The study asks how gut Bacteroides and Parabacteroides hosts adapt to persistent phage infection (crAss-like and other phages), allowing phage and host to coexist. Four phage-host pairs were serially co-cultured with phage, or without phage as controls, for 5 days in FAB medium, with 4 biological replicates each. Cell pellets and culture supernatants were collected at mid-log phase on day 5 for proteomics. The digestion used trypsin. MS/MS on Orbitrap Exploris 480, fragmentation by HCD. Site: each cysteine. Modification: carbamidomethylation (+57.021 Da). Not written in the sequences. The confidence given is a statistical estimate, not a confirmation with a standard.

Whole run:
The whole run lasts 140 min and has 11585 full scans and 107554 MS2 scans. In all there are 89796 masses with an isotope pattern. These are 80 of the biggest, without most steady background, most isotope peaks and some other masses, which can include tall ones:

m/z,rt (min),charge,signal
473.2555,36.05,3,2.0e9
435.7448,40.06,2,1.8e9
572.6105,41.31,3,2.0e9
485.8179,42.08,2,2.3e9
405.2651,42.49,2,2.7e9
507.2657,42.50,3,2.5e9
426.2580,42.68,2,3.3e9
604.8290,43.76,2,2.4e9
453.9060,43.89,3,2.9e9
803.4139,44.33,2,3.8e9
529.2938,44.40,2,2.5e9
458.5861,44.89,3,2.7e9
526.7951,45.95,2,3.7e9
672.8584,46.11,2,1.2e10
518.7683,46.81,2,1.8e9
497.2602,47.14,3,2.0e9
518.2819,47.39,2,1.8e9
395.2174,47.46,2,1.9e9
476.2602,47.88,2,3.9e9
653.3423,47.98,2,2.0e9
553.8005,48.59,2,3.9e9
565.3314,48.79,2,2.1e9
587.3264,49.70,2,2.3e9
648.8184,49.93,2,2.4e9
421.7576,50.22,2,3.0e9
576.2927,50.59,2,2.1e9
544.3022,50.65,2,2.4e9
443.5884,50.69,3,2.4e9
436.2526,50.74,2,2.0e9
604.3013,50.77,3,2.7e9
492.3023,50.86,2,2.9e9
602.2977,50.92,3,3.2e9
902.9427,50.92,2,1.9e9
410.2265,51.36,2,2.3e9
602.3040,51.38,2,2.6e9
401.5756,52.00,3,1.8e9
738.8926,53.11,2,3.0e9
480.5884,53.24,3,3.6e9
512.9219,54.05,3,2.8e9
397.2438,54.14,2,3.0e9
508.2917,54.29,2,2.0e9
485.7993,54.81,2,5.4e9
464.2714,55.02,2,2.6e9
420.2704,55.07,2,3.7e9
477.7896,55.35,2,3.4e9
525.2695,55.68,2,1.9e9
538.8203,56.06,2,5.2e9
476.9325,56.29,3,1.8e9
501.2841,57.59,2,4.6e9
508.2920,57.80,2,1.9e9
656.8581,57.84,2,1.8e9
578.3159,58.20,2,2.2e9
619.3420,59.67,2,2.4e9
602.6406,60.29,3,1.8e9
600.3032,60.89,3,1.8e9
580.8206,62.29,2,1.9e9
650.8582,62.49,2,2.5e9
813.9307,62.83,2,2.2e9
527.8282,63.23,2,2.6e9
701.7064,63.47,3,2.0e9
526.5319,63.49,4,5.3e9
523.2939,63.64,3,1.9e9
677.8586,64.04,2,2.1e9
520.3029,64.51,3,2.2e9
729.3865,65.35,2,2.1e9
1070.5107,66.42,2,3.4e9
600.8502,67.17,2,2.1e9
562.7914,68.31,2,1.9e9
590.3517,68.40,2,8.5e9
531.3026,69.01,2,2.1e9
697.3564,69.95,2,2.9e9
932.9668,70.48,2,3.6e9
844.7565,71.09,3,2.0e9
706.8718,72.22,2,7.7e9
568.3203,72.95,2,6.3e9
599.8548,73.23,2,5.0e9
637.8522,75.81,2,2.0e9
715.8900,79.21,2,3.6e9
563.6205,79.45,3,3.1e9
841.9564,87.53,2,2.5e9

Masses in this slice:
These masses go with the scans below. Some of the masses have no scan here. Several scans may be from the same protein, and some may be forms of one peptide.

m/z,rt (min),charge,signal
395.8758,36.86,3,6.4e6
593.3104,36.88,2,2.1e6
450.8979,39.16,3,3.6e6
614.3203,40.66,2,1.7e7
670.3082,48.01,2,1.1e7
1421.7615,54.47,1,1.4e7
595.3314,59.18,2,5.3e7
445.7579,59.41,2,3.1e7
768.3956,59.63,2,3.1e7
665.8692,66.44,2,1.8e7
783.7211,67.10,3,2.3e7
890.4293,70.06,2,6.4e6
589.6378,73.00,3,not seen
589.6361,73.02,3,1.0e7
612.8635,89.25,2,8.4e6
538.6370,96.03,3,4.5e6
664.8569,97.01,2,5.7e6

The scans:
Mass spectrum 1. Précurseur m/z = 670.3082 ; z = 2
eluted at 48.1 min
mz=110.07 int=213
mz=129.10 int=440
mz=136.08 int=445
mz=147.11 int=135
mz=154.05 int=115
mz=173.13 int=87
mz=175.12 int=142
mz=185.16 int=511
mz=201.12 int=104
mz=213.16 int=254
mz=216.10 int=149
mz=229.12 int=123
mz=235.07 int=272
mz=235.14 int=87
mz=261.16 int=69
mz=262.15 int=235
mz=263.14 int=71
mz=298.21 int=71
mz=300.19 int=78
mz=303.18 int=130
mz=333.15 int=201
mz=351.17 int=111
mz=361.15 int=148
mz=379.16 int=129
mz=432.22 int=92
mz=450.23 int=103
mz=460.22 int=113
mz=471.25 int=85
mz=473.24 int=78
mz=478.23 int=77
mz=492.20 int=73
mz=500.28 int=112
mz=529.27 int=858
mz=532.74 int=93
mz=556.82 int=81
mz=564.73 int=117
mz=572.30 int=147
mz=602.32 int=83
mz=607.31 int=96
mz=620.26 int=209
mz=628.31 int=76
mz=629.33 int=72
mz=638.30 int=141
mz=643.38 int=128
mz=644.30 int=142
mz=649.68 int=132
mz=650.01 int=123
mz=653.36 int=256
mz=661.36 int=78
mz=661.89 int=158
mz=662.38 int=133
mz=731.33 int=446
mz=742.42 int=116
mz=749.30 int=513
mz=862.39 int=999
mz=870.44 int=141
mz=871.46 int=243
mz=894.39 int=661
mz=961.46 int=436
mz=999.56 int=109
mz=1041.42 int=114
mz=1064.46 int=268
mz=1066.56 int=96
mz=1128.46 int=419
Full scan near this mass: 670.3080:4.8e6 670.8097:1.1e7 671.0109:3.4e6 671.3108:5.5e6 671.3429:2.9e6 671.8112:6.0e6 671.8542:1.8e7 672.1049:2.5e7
Peak identities: 175.12 y_1 +R, 262.15 y_2 +S, 492.20 y_4 +DD, 620.26 y_5 +Q, 749.30 y_6 +E, 862.39 y_7 +L, 961.46 y_8 +V, 216.10 b_3 +GGT, 379.16 b_4 +Y, 478.23 b_5 +V, 361.15 b_4-H2O, 460.22 b_5-H2O, 351.17 a_4, 450.23 a_5, 136.08 imm(Y)
Match: GGTYVLEQDDSR
ID confidence: firm, 99%
Probably co-isolated: VLSM(+15.99)YSDPEQR [z=2] - 213.16 b_2, 300.19 b_3, 303.18 y_2, 432.22 y_3, 529.27 y_4, 644.30 y_5, 731.33 y_6, 894.39 y_7, 1041.42 y_8, 1128.46 y_9

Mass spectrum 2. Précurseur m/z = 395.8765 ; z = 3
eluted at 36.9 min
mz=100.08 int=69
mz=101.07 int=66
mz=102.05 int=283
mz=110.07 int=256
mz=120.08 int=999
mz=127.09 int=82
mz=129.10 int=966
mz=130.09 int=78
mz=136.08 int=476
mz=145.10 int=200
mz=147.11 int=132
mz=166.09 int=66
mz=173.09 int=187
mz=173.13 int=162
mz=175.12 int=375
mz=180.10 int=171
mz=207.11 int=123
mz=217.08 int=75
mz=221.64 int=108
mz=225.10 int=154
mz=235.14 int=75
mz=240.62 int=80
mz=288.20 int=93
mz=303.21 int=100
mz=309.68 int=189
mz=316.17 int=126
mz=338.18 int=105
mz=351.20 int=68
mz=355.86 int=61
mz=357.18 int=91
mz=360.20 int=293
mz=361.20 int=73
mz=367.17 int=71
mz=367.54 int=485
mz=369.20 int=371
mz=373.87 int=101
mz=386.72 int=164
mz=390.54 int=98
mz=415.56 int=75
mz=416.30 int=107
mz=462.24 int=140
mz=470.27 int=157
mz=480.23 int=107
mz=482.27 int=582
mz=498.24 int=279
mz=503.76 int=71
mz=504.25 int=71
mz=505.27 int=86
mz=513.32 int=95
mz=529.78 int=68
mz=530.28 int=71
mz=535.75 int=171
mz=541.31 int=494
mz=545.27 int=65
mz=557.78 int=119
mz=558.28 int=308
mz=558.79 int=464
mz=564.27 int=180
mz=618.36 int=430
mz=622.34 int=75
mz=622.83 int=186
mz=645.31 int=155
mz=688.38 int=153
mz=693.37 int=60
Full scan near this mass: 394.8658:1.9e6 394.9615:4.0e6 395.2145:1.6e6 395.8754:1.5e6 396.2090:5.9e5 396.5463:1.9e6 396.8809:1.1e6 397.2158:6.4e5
Peak identities: 175.12 y_1 +R, 369.20 y_3 +GH, 498.24 y_4 +E, 645.31 y_5 +F, 357.18 b_3 +ARE, 470.27 b_4 +L, 541.31 b_5 +A, 688.38 b_6 +F, 480.23 y_4-H2O, 240.62 y_4-H2O^2, 102.05 imm(E), 110.07 imm(H), 120.08 imm(F)
Match: ARELAFEGHR
ID confidence: firm, 99%

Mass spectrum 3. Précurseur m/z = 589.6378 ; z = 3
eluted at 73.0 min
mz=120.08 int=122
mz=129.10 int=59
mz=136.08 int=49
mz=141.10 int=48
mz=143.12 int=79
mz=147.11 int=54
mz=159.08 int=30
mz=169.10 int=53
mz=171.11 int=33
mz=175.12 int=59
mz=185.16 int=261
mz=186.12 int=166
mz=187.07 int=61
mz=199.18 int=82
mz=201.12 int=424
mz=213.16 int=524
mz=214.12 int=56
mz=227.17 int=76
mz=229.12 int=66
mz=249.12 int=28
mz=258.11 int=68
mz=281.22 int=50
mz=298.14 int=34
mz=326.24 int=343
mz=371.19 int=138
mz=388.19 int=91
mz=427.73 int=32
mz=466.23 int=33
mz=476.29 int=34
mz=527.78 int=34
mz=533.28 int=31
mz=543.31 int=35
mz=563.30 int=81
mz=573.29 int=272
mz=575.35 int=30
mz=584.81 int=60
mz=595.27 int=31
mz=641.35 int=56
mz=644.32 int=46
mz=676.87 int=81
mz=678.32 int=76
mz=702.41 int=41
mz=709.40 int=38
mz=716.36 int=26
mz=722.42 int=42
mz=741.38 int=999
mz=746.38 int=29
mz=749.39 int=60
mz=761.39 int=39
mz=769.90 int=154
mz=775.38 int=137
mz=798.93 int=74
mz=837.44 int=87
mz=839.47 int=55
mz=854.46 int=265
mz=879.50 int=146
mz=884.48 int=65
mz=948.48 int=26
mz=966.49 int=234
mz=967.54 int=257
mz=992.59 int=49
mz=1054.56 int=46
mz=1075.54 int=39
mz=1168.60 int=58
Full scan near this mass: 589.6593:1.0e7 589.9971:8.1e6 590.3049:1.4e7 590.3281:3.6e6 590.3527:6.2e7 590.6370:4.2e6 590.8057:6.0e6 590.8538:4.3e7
Peak identities: 175.12 y_1 +R, 702.41 y_6, 839.47 y_7 +H, 1054.56 y_10 +SGA, 527.78 y_10^2, 1168.60 y_11 +N, 584.81 y_11^2, 641.35 y_12^2 +L, 676.87 y_13^2 +A, 769.90 y_15^2 +GE, 229.12 b_2 +DI, 761.39 y_15-NH3^2, 201.12 a_2, 258.11 int GEA, 371.19 int IGEA
Match: DIGEALNSGAHLTALER
ID confidence: firm, 99%
Probably co-isolated: VLILPAPAEEK [z=2] - 147.11 y_1, 213.16 b_2, 326.24 b_3, 573.29 y_5, 644.32 y_6, 741.38 y_7, 854.46 y_8, 967.54 y_9

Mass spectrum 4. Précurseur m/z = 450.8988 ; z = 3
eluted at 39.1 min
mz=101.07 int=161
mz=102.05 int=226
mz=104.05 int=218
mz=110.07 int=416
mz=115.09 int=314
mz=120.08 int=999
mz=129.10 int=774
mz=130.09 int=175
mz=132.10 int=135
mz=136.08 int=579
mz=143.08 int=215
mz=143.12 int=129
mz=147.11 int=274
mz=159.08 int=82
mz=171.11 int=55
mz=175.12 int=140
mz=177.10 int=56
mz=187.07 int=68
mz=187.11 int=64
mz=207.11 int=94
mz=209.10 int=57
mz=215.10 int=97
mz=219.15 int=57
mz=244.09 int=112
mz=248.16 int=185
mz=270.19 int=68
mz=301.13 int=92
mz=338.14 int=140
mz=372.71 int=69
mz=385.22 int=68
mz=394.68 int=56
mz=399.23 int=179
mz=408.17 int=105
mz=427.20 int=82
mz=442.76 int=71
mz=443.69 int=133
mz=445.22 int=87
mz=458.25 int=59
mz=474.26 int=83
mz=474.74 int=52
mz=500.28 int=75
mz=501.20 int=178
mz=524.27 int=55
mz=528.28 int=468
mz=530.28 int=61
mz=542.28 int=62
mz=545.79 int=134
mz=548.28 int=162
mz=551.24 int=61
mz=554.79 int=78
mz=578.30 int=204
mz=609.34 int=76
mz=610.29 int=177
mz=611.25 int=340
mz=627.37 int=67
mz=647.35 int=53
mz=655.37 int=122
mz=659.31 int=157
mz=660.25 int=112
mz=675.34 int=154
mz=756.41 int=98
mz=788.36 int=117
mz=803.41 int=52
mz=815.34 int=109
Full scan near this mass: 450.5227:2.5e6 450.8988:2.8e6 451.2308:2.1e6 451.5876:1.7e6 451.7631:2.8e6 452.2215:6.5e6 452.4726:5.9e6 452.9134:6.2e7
Peak identities: 147.11 y_1 +K, 248.16 y_2 +T, 385.22 y_3 +H, 548.28 y_4 +Y, 270.19 b_2 +RI, 399.23 b_3 +E, 528.28 b_4 +E, 675.34 b_5 +F, 803.41 b_6 +Q, 129.10 y_1-H2O, 130.09 y_1-NH3, 530.28 y_4-H2O, 659.31 y_5-NH3, 474.74 b_7-H2O^2, 500.28 a_4, 647.35 a_5, 445.22 prec-NH3^3, 301.13 int YH, 101.07 imm(Q), 102.05 imm(E), 110.07 imm(H), 120.08 imm(F), 136.08 imm(Y)
Match: RIEEFQYHTK
ID confidence: firm, 99%

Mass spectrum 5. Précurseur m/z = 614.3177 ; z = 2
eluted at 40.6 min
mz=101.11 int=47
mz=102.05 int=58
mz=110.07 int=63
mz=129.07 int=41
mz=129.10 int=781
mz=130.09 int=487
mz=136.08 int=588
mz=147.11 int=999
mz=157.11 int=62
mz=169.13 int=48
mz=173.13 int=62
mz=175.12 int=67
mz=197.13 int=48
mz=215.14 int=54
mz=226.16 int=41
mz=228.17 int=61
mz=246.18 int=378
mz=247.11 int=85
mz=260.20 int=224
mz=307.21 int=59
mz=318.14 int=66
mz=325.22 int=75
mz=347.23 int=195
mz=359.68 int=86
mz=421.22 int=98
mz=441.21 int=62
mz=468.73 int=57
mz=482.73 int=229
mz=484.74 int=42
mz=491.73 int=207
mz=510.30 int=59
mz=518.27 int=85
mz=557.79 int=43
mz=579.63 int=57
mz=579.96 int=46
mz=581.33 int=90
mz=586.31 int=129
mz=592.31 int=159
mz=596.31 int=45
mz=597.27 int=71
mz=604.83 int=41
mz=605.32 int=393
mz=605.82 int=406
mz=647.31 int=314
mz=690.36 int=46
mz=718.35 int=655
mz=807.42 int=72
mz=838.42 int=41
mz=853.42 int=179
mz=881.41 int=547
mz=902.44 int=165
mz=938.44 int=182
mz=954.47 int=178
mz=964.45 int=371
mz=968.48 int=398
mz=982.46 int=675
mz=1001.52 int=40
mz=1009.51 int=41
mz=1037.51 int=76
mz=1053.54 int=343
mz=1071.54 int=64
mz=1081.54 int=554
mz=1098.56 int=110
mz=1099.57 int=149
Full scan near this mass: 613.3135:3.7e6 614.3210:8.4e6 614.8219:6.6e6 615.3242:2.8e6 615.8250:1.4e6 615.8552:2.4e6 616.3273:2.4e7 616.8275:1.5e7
Peak identities: 147.11 y_1 +K, 246.18 y_2 +V, 347.23 y_3 +T, 581.33 y_5 +AY, 807.42 y_7 +PE, 1071.54 y_9 +YT, 421.22 b_3 +RYT, 518.27 b_4 +P, 647.31 b_5 +E, 718.35 b_6 +A, 359.68 b_6^2, 881.41 b_7 +Y, 441.21 b_7^2, 982.46 b_8 +T, 491.73 b_8^2, 1081.54 b_9 +V, 129.10 y_1-H2O, 130.09 y_1-NH3, 228.17 y_2-H2O, 964.45 b_8-H2O, 482.73 b_8-H2O^2, 690.36 a_6, 853.42 a_7, 954.47 a_8, 1053.54 a_9, 605.32 prec-H2O^2, 101.11 imm(K), 102.05 imm(E), 136.08 imm(Y), 605.82 prec-H2O^2 13C
Match: RYTPEAYTVK
ID confidence: good, 90%

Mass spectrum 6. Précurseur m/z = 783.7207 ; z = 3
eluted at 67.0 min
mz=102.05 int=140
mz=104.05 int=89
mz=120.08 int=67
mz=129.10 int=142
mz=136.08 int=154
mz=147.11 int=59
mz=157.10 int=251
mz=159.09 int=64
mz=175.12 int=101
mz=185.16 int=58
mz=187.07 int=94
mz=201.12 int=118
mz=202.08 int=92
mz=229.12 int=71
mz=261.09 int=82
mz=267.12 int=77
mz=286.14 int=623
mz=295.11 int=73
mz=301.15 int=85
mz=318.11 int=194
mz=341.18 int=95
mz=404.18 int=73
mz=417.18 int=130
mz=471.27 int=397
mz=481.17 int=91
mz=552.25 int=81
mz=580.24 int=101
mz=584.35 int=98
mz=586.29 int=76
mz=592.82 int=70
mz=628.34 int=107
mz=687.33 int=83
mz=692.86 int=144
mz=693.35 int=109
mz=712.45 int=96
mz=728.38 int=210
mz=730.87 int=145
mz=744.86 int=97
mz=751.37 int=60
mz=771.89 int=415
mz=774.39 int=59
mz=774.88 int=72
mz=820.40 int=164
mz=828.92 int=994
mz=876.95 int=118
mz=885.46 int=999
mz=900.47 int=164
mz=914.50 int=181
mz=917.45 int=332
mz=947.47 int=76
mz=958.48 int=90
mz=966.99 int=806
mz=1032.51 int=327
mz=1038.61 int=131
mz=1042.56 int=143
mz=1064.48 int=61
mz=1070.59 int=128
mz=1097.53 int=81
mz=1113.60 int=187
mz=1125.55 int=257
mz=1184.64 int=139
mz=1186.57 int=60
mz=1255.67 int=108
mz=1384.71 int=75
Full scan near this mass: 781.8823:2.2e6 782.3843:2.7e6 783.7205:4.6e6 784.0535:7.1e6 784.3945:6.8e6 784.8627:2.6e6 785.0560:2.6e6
Peak identities: 175.12 y_1 +R, 471.27 y_4 +PQA, 584.35 y_5 +L, 712.45 y_6 +K, 914.50 y_8 +SD, 1042.56 y_9 +Q, 1113.60 y_10 +A, 1184.64 y_11 +A, 592.82 y_11^2, 1255.67 y_12 +A, 628.34 y_12^2, 1384.71 y_13 +E, 692.86 y_13^2, 728.38 y_14^2 +A, 771.89 y_15^2 +S, 828.92 y_16^2 +N, 885.46 y_17^2 +L, 966.99 y_18^2 +Y, 1032.51 y_19^2 +M, 1125.55 y_21^2 +GE, 157.10 b_2 +VG, 286.14 b_3 +E, 417.18 b_4 +M, 580.24 b_5 +Y, 820.40 y_16-NH3^2, 876.95 y_17-NH3^2, 958.48 y_18-NH3^2, 129.10 a_2, 552.25 a_5, 187.07 int GE, 202.08 int NS, 261.09 int EM, 267.12 int MY-CO, 295.11 int MY, 318.11 int GEM, 481.17 int GEMY, 102.05 imm(E), 104.05 imm(M), 136.08 imm(Y)
Match: VGEMYLNSAEAAAQSDKLPQAR
ID confidence: firm, 99%

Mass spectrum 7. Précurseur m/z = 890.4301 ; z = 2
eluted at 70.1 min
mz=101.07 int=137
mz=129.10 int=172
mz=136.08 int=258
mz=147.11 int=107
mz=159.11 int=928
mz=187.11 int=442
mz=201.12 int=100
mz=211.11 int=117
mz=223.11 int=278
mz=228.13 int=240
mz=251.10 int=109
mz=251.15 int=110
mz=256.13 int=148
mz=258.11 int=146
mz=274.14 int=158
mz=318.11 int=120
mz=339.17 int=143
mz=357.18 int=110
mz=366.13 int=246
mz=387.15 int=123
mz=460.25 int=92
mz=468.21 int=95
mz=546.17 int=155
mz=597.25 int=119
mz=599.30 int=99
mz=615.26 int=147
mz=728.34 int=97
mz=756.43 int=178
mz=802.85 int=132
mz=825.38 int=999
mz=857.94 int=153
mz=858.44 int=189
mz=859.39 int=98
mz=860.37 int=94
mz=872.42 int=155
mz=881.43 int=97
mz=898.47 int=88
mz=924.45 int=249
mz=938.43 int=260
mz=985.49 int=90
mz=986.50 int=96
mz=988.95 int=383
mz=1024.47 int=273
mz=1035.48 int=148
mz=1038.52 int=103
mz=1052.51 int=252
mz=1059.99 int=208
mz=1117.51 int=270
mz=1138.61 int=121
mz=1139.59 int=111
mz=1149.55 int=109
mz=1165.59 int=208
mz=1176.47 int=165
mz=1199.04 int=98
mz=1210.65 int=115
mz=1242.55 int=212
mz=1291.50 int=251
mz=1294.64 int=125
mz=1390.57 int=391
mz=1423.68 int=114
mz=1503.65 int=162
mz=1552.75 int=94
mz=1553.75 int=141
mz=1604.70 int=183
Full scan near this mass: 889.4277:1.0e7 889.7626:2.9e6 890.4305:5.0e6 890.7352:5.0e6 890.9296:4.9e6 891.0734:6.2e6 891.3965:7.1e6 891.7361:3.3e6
Peak identities: 147.11 y_1 +K, 825.38 y_7, 924.45 y_8 +V, 1165.59 y_10 +IQ, 1294.64 y_11 +E, 1423.68 y_12 +E, 357.18 b_3 +EVQ, 615.26 b_5 +EE, 728.34 b_6 +I, 129.10 y_1-H2O, 211.11 b_2-H2O, 339.17 b_3-H2O, 468.21 b_4-H2O, 597.25 b_5-H2O, 1035.48 b_9-NH3, 201.12 a_2, 881.43 prec-H2O^2, 387.15 int QEE, 101.07 imm(Q), 136.08 imm(Y)
Match: EVQEEIQVPEGYTMK
ID confidence: firm, 99%

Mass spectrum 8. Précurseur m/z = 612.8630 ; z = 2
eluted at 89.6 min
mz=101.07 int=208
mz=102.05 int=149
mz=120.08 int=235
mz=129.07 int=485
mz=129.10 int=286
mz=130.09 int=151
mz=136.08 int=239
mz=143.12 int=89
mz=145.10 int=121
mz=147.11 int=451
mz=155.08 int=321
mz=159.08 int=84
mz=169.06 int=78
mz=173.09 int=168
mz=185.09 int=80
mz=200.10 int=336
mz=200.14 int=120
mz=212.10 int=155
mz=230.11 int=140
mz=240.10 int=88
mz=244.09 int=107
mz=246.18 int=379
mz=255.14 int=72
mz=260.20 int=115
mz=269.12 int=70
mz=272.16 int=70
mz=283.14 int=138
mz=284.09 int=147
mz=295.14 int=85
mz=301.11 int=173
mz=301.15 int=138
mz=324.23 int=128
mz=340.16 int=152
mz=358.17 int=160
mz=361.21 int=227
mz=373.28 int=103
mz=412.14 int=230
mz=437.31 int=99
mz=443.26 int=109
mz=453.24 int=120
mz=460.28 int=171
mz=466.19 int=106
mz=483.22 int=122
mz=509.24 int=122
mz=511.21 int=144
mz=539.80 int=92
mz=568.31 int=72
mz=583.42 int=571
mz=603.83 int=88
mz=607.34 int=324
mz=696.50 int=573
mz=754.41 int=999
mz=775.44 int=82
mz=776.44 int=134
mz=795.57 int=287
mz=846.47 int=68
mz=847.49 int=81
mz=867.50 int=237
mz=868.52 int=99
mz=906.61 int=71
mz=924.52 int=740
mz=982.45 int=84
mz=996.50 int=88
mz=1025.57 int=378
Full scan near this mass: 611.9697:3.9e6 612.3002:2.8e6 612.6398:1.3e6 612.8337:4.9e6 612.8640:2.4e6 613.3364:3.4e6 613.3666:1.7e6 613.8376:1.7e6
Peak identities: 147.11 y_1 +K, 260.20 y_2 +L, 373.28 y_3 +L, 583.42 y_5 +PI, 696.50 y_6 +L, 795.57 y_7 +V, 129.10 y_1-H2O, 130.09 y_1-NH3, 906.61 y_8-NH3, 169.06 b_2-H2O, 284.09 b_3-H2O, 412.14 b_4-H2O, 511.21 b_5-H2O, 102.05 a_1, 159.08 a_2, 301.11 int GDQ, 324.23 int LPI, 437.31 int LPIL, 101.07 imm(Q)
Match: EGDQVLPILLK
ID confidence: firm, 99%
Probably co-isolated: AGATGIFFVDVK [z=2] - 129.07 b_2, 200.10 b_3, 246.18 y_2, 301.15 b_4, 358.17 b_5, 361.21 y_3, 460.28 y_4, 607.34 y_5, 754.41 y_6, 867.50 y_7, 924.52 y_8, 1025.57 y_9

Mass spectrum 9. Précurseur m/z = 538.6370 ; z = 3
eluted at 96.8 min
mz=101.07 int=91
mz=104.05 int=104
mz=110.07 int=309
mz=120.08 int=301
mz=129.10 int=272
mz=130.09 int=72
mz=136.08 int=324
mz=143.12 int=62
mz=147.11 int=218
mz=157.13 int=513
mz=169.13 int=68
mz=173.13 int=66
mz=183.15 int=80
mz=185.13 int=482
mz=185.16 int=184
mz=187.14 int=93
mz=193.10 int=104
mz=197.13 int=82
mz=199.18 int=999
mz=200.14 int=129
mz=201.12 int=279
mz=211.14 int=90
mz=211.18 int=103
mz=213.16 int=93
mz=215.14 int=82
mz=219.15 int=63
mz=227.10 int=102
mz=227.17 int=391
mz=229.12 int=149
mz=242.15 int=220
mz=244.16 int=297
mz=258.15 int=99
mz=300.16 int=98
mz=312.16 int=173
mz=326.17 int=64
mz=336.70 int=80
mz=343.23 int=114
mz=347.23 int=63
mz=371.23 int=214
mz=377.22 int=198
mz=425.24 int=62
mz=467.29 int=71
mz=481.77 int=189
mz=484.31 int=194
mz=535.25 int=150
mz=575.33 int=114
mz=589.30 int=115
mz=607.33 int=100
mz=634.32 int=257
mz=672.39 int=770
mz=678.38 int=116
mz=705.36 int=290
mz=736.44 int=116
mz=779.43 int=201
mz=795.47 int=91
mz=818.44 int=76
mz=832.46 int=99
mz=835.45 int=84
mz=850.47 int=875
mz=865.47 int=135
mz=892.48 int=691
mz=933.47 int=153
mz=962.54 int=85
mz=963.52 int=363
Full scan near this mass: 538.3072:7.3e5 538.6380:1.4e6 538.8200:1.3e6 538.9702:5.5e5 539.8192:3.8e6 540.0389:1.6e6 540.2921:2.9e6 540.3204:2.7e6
Peak identities: 147.11 y_1 +K, 535.25 y_4 +EQM, 634.32 y_5 +V, 705.36 y_6 +A, 818.44 y_7 +L, 933.47 y_8 +D, 215.14 b_2 +IT, 371.23 b_4 +GV, 484.31 b_5 +I, 795.47 b_8 +PVD, 129.10 y_1-H2O, 130.09 y_1-NH3, 197.13 b_2-H2O, 187.14 a_2, 244.16 a_3, 343.23 a_4, 101.07 imm(Q), 104.05 imm(M)
Match: ITGVIPVDLAVEQMK isolated at M+1
ID confidence: good, 90%

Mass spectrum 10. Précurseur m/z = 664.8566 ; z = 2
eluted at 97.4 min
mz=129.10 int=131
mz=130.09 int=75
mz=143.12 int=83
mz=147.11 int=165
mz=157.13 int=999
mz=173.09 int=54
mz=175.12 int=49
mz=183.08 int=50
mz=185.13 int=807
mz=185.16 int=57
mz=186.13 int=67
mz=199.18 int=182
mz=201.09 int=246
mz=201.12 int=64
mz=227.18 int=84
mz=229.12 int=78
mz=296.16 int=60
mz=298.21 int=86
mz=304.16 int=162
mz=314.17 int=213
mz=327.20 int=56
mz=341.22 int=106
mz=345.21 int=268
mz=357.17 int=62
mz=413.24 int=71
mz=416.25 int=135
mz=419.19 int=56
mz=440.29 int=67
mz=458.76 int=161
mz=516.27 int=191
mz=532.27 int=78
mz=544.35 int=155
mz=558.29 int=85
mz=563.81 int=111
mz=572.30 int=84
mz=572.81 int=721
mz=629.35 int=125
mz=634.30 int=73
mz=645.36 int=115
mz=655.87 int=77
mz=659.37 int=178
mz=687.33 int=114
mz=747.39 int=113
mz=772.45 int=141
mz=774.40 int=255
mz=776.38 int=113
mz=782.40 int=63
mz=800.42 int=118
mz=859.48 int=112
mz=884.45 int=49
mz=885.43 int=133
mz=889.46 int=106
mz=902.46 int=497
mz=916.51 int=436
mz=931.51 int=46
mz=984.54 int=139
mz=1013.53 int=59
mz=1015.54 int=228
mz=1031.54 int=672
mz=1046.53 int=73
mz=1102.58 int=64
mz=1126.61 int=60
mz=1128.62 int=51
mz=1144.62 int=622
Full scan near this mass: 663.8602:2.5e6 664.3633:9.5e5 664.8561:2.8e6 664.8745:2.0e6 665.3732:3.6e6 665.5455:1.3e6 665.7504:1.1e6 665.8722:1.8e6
Peak identities: 175.12 y_1 +R, 304.16 y_2 +E, 419.19 y_3 +D, 532.27 y_4 +L, 645.36 y_5 +I, 774.40 y_6 +E, 902.46 y_7 +Q, 1015.54 y_8 +I, 1128.62 y_9 +L, 201.09 b_2 +EA, 314.17 b_3 +L, 884.45 y_7-H2O, 885.43 y_7-NH3, 183.08 b_2-H2O, 296.16 b_3-H2O, 173.09 a_2, 298.21 int ALI
Match: EALIQEILDER
ID confidence: firm, 99%
Probably co-isolated: IINVLGSDGKLAE [z=2] - 227.18 b_2, 341.22 b_3, 440.29 b_4, 776.38 y_8, 889.46 y_9, 1102.58 y_11

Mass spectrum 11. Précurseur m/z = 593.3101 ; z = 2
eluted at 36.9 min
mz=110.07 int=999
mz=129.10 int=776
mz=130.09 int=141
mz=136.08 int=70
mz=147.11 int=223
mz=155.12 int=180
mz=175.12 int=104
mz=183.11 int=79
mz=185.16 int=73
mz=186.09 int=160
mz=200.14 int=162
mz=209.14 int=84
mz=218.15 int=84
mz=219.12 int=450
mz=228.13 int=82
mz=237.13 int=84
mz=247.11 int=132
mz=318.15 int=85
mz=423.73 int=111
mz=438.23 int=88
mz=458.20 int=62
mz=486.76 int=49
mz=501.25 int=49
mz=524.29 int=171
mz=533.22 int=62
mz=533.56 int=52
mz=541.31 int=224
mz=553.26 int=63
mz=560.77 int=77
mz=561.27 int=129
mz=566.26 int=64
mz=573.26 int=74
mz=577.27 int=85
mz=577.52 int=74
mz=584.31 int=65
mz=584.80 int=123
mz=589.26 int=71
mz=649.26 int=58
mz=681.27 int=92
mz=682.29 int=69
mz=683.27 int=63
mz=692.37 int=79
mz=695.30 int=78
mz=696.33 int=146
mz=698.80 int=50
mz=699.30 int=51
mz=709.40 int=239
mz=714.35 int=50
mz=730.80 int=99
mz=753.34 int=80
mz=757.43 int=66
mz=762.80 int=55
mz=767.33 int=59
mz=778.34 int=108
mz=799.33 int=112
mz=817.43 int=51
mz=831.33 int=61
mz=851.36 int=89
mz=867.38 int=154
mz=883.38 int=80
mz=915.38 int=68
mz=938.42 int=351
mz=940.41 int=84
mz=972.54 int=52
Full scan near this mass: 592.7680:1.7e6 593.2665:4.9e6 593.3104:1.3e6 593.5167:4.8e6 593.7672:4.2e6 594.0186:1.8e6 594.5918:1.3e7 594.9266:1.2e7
Peak identities: 175.12 y_1 +R, 541.31 b_5, 817.43 b_7 +FE, 524.29 b_5-NH3, 584.31 prec-H2O^2, 584.80 prec-NH3^2, 110.07 imm(H)
Match: ARELAFEGHR
ID confidence: tentative, 55%

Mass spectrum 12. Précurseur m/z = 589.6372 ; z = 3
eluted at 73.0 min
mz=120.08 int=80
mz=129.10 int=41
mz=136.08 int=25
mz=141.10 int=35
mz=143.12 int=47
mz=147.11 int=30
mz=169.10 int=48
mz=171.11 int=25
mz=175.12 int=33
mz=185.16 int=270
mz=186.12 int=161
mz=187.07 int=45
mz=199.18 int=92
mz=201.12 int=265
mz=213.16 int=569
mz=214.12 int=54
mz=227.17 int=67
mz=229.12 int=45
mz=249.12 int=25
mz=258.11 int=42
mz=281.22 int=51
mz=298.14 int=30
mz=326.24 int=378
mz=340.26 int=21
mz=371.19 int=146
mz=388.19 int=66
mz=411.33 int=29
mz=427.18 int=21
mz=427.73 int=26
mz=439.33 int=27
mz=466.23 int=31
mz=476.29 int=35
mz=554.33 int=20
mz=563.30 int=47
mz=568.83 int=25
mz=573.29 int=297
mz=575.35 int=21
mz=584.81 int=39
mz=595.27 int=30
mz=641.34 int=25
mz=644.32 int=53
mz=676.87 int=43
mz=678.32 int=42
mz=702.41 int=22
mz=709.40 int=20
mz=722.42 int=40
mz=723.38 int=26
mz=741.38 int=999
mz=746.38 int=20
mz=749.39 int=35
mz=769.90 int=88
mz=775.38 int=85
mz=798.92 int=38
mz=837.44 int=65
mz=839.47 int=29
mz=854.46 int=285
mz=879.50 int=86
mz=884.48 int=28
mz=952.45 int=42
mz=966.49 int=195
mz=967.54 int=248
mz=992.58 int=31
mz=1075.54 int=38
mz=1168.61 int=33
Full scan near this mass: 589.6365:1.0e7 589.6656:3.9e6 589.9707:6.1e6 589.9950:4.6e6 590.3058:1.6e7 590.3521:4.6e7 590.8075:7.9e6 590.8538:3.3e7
Same precursor as scan 3 and at about the same time. Shared peaks include that scan's y_1, y_6, y_7, y_11, y_11^2, y_12^2, y_13^2 and y_15^2.
Peak identities: 175.12 y_1 +R, 702.41 y_6, 839.47 y_7 +H, 967.54 y_9 +GA, 1168.61 y_11 +NS, 584.81 y_11^2, 641.34 y_12^2 +L, 676.87 y_13^2 +A, 741.38 y_14^2 +E, 769.90 y_15^2 +G, 229.12 b_2 +DI, 723.38 b_15-H2O^2, 201.12 a_2, 258.11 int GEA, 371.19 int IGEA
Match: DIGEALNSGAHLTALER
ID confidence: firm, 99%
Probably co-isolated: VLILPAPAEEK [z=2] - 147.11 y_1, 213.16 b_2, 326.24 b_3, 439.33 b_4, 573.29 y_5, 644.32 y_6, 854.46 y_8

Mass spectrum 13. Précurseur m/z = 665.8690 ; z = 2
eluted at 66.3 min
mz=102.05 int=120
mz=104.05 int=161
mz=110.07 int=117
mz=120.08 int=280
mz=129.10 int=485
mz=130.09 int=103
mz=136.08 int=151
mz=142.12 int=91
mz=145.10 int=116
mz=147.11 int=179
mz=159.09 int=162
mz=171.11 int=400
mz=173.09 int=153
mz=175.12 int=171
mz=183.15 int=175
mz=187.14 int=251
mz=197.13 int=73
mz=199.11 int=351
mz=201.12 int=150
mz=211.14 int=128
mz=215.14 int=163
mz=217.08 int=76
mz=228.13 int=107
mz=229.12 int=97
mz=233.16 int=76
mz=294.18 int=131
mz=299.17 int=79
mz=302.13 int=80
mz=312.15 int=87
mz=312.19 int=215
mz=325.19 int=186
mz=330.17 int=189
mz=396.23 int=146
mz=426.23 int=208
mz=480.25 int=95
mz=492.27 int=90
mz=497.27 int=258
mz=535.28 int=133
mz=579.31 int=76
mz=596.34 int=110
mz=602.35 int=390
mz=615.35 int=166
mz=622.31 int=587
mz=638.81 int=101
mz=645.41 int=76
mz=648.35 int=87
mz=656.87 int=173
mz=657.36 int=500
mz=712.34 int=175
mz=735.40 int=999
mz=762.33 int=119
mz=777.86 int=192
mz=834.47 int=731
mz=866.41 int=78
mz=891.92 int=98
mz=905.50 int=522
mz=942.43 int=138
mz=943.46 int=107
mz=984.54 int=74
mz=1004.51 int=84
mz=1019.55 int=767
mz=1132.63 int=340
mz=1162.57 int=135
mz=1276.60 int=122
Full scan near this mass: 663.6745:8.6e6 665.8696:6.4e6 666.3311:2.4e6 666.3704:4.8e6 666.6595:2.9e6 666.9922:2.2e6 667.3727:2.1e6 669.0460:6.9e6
Peak identities: 175.12 y_1 +R, 535.28 y_5, 622.31 y_6 +S, 735.40 y_7 +I, 834.47 y_8 +V, 905.50 y_9 +A, 1019.55 y_10 +N, 1132.63 y_11 +L, 615.35 y_12^2 +P, 199.11 b_2 +TP, 312.19 b_3 +L, 426.23 b_4 +N, 497.27 b_5 +A, 596.34 b_6 +V, 294.18 b_3-H2O, 480.25 b_5-NH3, 579.31 b_6-NH3, 171.11 a_2, 656.87 prec-H2O^2, 657.36 prec-NH3^2, 145.10 int AT-CO, 173.09 int AT, 183.15 int PL-CO, 201.12 int IS, 211.14 int PL, 228.13 int LN, 299.17 int LNA, 325.19 int PLN, 396.23 int PLNA
Match: TPLNAVISATTSR
ID confidence: firm, 99%

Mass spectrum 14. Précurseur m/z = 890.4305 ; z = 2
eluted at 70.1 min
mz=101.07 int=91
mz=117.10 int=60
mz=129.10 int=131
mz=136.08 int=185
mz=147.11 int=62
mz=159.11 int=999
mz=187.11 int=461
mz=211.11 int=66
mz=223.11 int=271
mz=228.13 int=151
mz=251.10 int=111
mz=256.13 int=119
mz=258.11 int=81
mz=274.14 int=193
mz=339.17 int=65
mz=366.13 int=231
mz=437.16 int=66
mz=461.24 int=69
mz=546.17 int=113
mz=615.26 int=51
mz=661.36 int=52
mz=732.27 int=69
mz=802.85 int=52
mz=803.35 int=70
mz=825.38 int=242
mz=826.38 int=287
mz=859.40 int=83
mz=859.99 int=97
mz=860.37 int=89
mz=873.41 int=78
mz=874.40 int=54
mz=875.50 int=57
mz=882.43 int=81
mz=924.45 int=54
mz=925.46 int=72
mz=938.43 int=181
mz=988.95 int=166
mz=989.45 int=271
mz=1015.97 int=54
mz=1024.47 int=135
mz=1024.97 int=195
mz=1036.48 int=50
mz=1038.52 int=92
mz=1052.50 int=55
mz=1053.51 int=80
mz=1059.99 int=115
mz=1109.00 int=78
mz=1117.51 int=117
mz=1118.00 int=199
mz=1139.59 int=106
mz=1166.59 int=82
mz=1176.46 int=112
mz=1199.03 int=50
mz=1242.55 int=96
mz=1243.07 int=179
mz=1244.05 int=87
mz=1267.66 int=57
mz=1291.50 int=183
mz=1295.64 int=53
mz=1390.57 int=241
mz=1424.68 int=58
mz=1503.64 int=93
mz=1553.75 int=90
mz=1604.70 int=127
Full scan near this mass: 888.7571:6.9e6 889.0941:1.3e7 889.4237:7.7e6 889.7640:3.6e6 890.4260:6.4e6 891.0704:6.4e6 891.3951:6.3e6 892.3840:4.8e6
The same precursor as scan 7 and at about the same time. The peaks in common include scan 7's b_5, y_1, y_7 and y_8.
Peak identities: 147.11 y_1 +K, 825.38 y_7, 924.45 y_8 +V, 1052.50 y_9 +Q, 615.26 b_5, 129.10 y_1-H2O, 211.11 b_2-H2O, 339.17 b_3-H2O, 101.07 imm(Q), 136.08 imm(Y)
Match: EVQEEIQVPEGYTMK
ID confidence: good, 90%

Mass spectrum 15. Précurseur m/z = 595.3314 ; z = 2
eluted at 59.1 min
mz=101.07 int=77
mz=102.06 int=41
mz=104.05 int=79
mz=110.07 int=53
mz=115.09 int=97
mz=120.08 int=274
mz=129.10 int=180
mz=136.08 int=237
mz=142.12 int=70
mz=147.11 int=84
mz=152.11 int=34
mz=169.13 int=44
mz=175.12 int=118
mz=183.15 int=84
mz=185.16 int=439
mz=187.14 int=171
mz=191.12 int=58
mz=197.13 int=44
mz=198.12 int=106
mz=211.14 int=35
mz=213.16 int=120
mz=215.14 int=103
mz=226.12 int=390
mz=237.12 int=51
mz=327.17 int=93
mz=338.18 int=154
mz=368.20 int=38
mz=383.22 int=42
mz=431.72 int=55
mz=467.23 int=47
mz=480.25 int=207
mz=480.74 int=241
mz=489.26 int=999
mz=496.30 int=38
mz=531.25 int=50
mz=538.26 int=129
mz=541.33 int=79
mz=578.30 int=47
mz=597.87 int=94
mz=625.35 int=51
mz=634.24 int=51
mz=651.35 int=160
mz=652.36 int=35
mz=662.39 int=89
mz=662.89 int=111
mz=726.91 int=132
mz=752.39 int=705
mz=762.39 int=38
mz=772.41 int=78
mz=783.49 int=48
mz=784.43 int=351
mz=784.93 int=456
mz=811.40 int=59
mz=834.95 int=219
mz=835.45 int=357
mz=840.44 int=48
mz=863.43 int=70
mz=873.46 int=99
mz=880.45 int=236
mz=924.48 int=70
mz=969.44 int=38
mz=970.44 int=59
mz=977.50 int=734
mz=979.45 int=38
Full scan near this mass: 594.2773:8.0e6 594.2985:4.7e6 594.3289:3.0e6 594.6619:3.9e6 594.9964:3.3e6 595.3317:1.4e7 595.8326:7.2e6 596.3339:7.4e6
Peak identities: 175.12 y_1 +R, 338.18 y_2 +Y, 467.23 y_3 +E, 538.26 y_4 +A, 651.35 y_5 +L, 752.39 y_6 +T, 880.45 y_7 +Q, 977.50 y_8 +P, 489.26 y_8^2, 213.16 b_2 +VI, 863.43 y_7-NH3, 431.72 y_7-H2O^2, 480.25 y_8-H2O^2, 480.74 y_8-NH3^2, 835.45 b_8-NH3, 185.16 a_2, 183.15 int IP-CO, 187.14 int TL-CO, 197.13 int TL-H2O, 198.12 int PQ-CO, 211.14 int IP, 215.14 int TL, 226.12 int PQ, 327.17 int PQT, 101.07 imm(Q), 102.06 imm(E), 136.08 imm(Y)
Match: VIPQTLAEYR
ID confidence: firm, 99%

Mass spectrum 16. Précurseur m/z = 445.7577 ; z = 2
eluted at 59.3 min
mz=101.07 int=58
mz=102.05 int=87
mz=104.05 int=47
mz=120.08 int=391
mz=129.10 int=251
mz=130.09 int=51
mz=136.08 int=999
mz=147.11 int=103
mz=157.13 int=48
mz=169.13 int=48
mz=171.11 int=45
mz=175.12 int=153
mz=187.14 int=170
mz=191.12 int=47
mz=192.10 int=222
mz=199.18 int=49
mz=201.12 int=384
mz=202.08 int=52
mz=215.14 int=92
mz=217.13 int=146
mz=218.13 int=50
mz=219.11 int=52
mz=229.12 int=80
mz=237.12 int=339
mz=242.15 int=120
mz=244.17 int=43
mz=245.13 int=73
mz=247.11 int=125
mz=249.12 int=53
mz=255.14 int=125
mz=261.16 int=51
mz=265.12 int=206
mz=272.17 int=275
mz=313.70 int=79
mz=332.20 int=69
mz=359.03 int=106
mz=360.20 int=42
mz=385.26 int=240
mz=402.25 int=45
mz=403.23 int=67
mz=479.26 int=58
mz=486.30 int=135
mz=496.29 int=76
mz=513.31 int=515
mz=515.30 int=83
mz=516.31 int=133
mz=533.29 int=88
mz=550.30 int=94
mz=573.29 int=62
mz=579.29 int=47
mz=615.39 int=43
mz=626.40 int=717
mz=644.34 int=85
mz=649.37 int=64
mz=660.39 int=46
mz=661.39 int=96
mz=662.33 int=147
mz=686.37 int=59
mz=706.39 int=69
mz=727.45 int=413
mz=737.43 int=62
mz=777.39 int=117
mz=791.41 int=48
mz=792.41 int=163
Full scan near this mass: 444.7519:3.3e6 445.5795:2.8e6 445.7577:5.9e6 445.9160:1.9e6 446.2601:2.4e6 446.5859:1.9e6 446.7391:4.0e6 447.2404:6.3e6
Peak identities: 175.12 y_1 +R, 272.17 y_2 +P, 385.26 y_3 +I, 513.31 y_4 +Q, 626.40 y_5 +I, 313.70 y_5^2, 727.45 y_6 +T, 265.12 b_2 +YT, 255.14 y_2-NH3, 496.29 y_4-NH3, 247.11 b_2-H2O, 237.12 a_2, 187.14 int TI-CO, 215.14 int TI, 242.15 int IQ, 101.07 imm(Q), 136.08 imm(Y)
Match: YTIQIPR
ID confidence: firm, 99%

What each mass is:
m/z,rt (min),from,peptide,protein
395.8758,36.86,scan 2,ARELAFEGHR,SusD family protein (A0A6N2RSD7)
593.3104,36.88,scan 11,ARELAFEGHR (uncertain),"SusD family protein (A0A6N2RSD7), if the peptide is right"
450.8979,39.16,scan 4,RIEEFQYHTK,truB
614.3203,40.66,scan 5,RYTPEAYTVK,SusD family protein (A0A6N2RSD7)
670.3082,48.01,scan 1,GGTYVLEQDDSR,SusD family protein (A0A6N2RSD7)
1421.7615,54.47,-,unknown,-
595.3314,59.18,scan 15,VIPQTLAEYR,SusD family protein (A0A6N2RSD7)
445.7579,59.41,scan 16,YTIQIPR,SusD family protein (A0A6N2RSD7)
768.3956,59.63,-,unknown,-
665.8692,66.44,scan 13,TPLNAVISATTSR,AcrB/AcrD/AcrF family protein (A0A412P785)
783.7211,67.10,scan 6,VGEMYLNSAEAAAQSDKLPQAR,SusD family protein (A0A6N2RSD7)
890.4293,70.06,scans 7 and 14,EVQEEIQVPEGYTMK,AcrB/AcrD/AcrF family protein (A0A412P785)
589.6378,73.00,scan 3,DIGEALNSGAHLTALER,truB
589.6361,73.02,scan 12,DIGEALNSGAHLTALER,truB
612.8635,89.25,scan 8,EGDQVLPILLK,AcrB/AcrD/AcrF family protein (A0A412P785)
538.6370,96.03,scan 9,ITGVIPVDLAVEQMK isolated at M+1,nifJ
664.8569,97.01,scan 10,EALIQEILDER,SusD family protein (A0A6N2RSD7)

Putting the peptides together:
- Scans 1, 2, 5, 6, 10, 15 and 16: 7 peptides of SusD family protein (BILFYP9_00768, A0A6N2RSD7, Bacteroides intestinalis). These scans cover residues 30-39, 325-346, 356-365, 375-395 and 413-431 of its 442 residues. Scan 11 may belong here too.
- Scans 3, 4 and 12: 2 peptides of tRNA pseudouridine synthase B (truB, A0A412YBK9, Bacteroides intestinalis). These scans cover residues 65-74 and 187-203 of its 233 residues.
- Scans 7, 8, 13 and 14: 3 peptides of AcrB/AcrD/AcrF family protein (DWX27_13900, A0A412P785, Bacteroides intestinalis). These scans cover residues 742-752, 826-840 and 940-952 of its 1010 residues.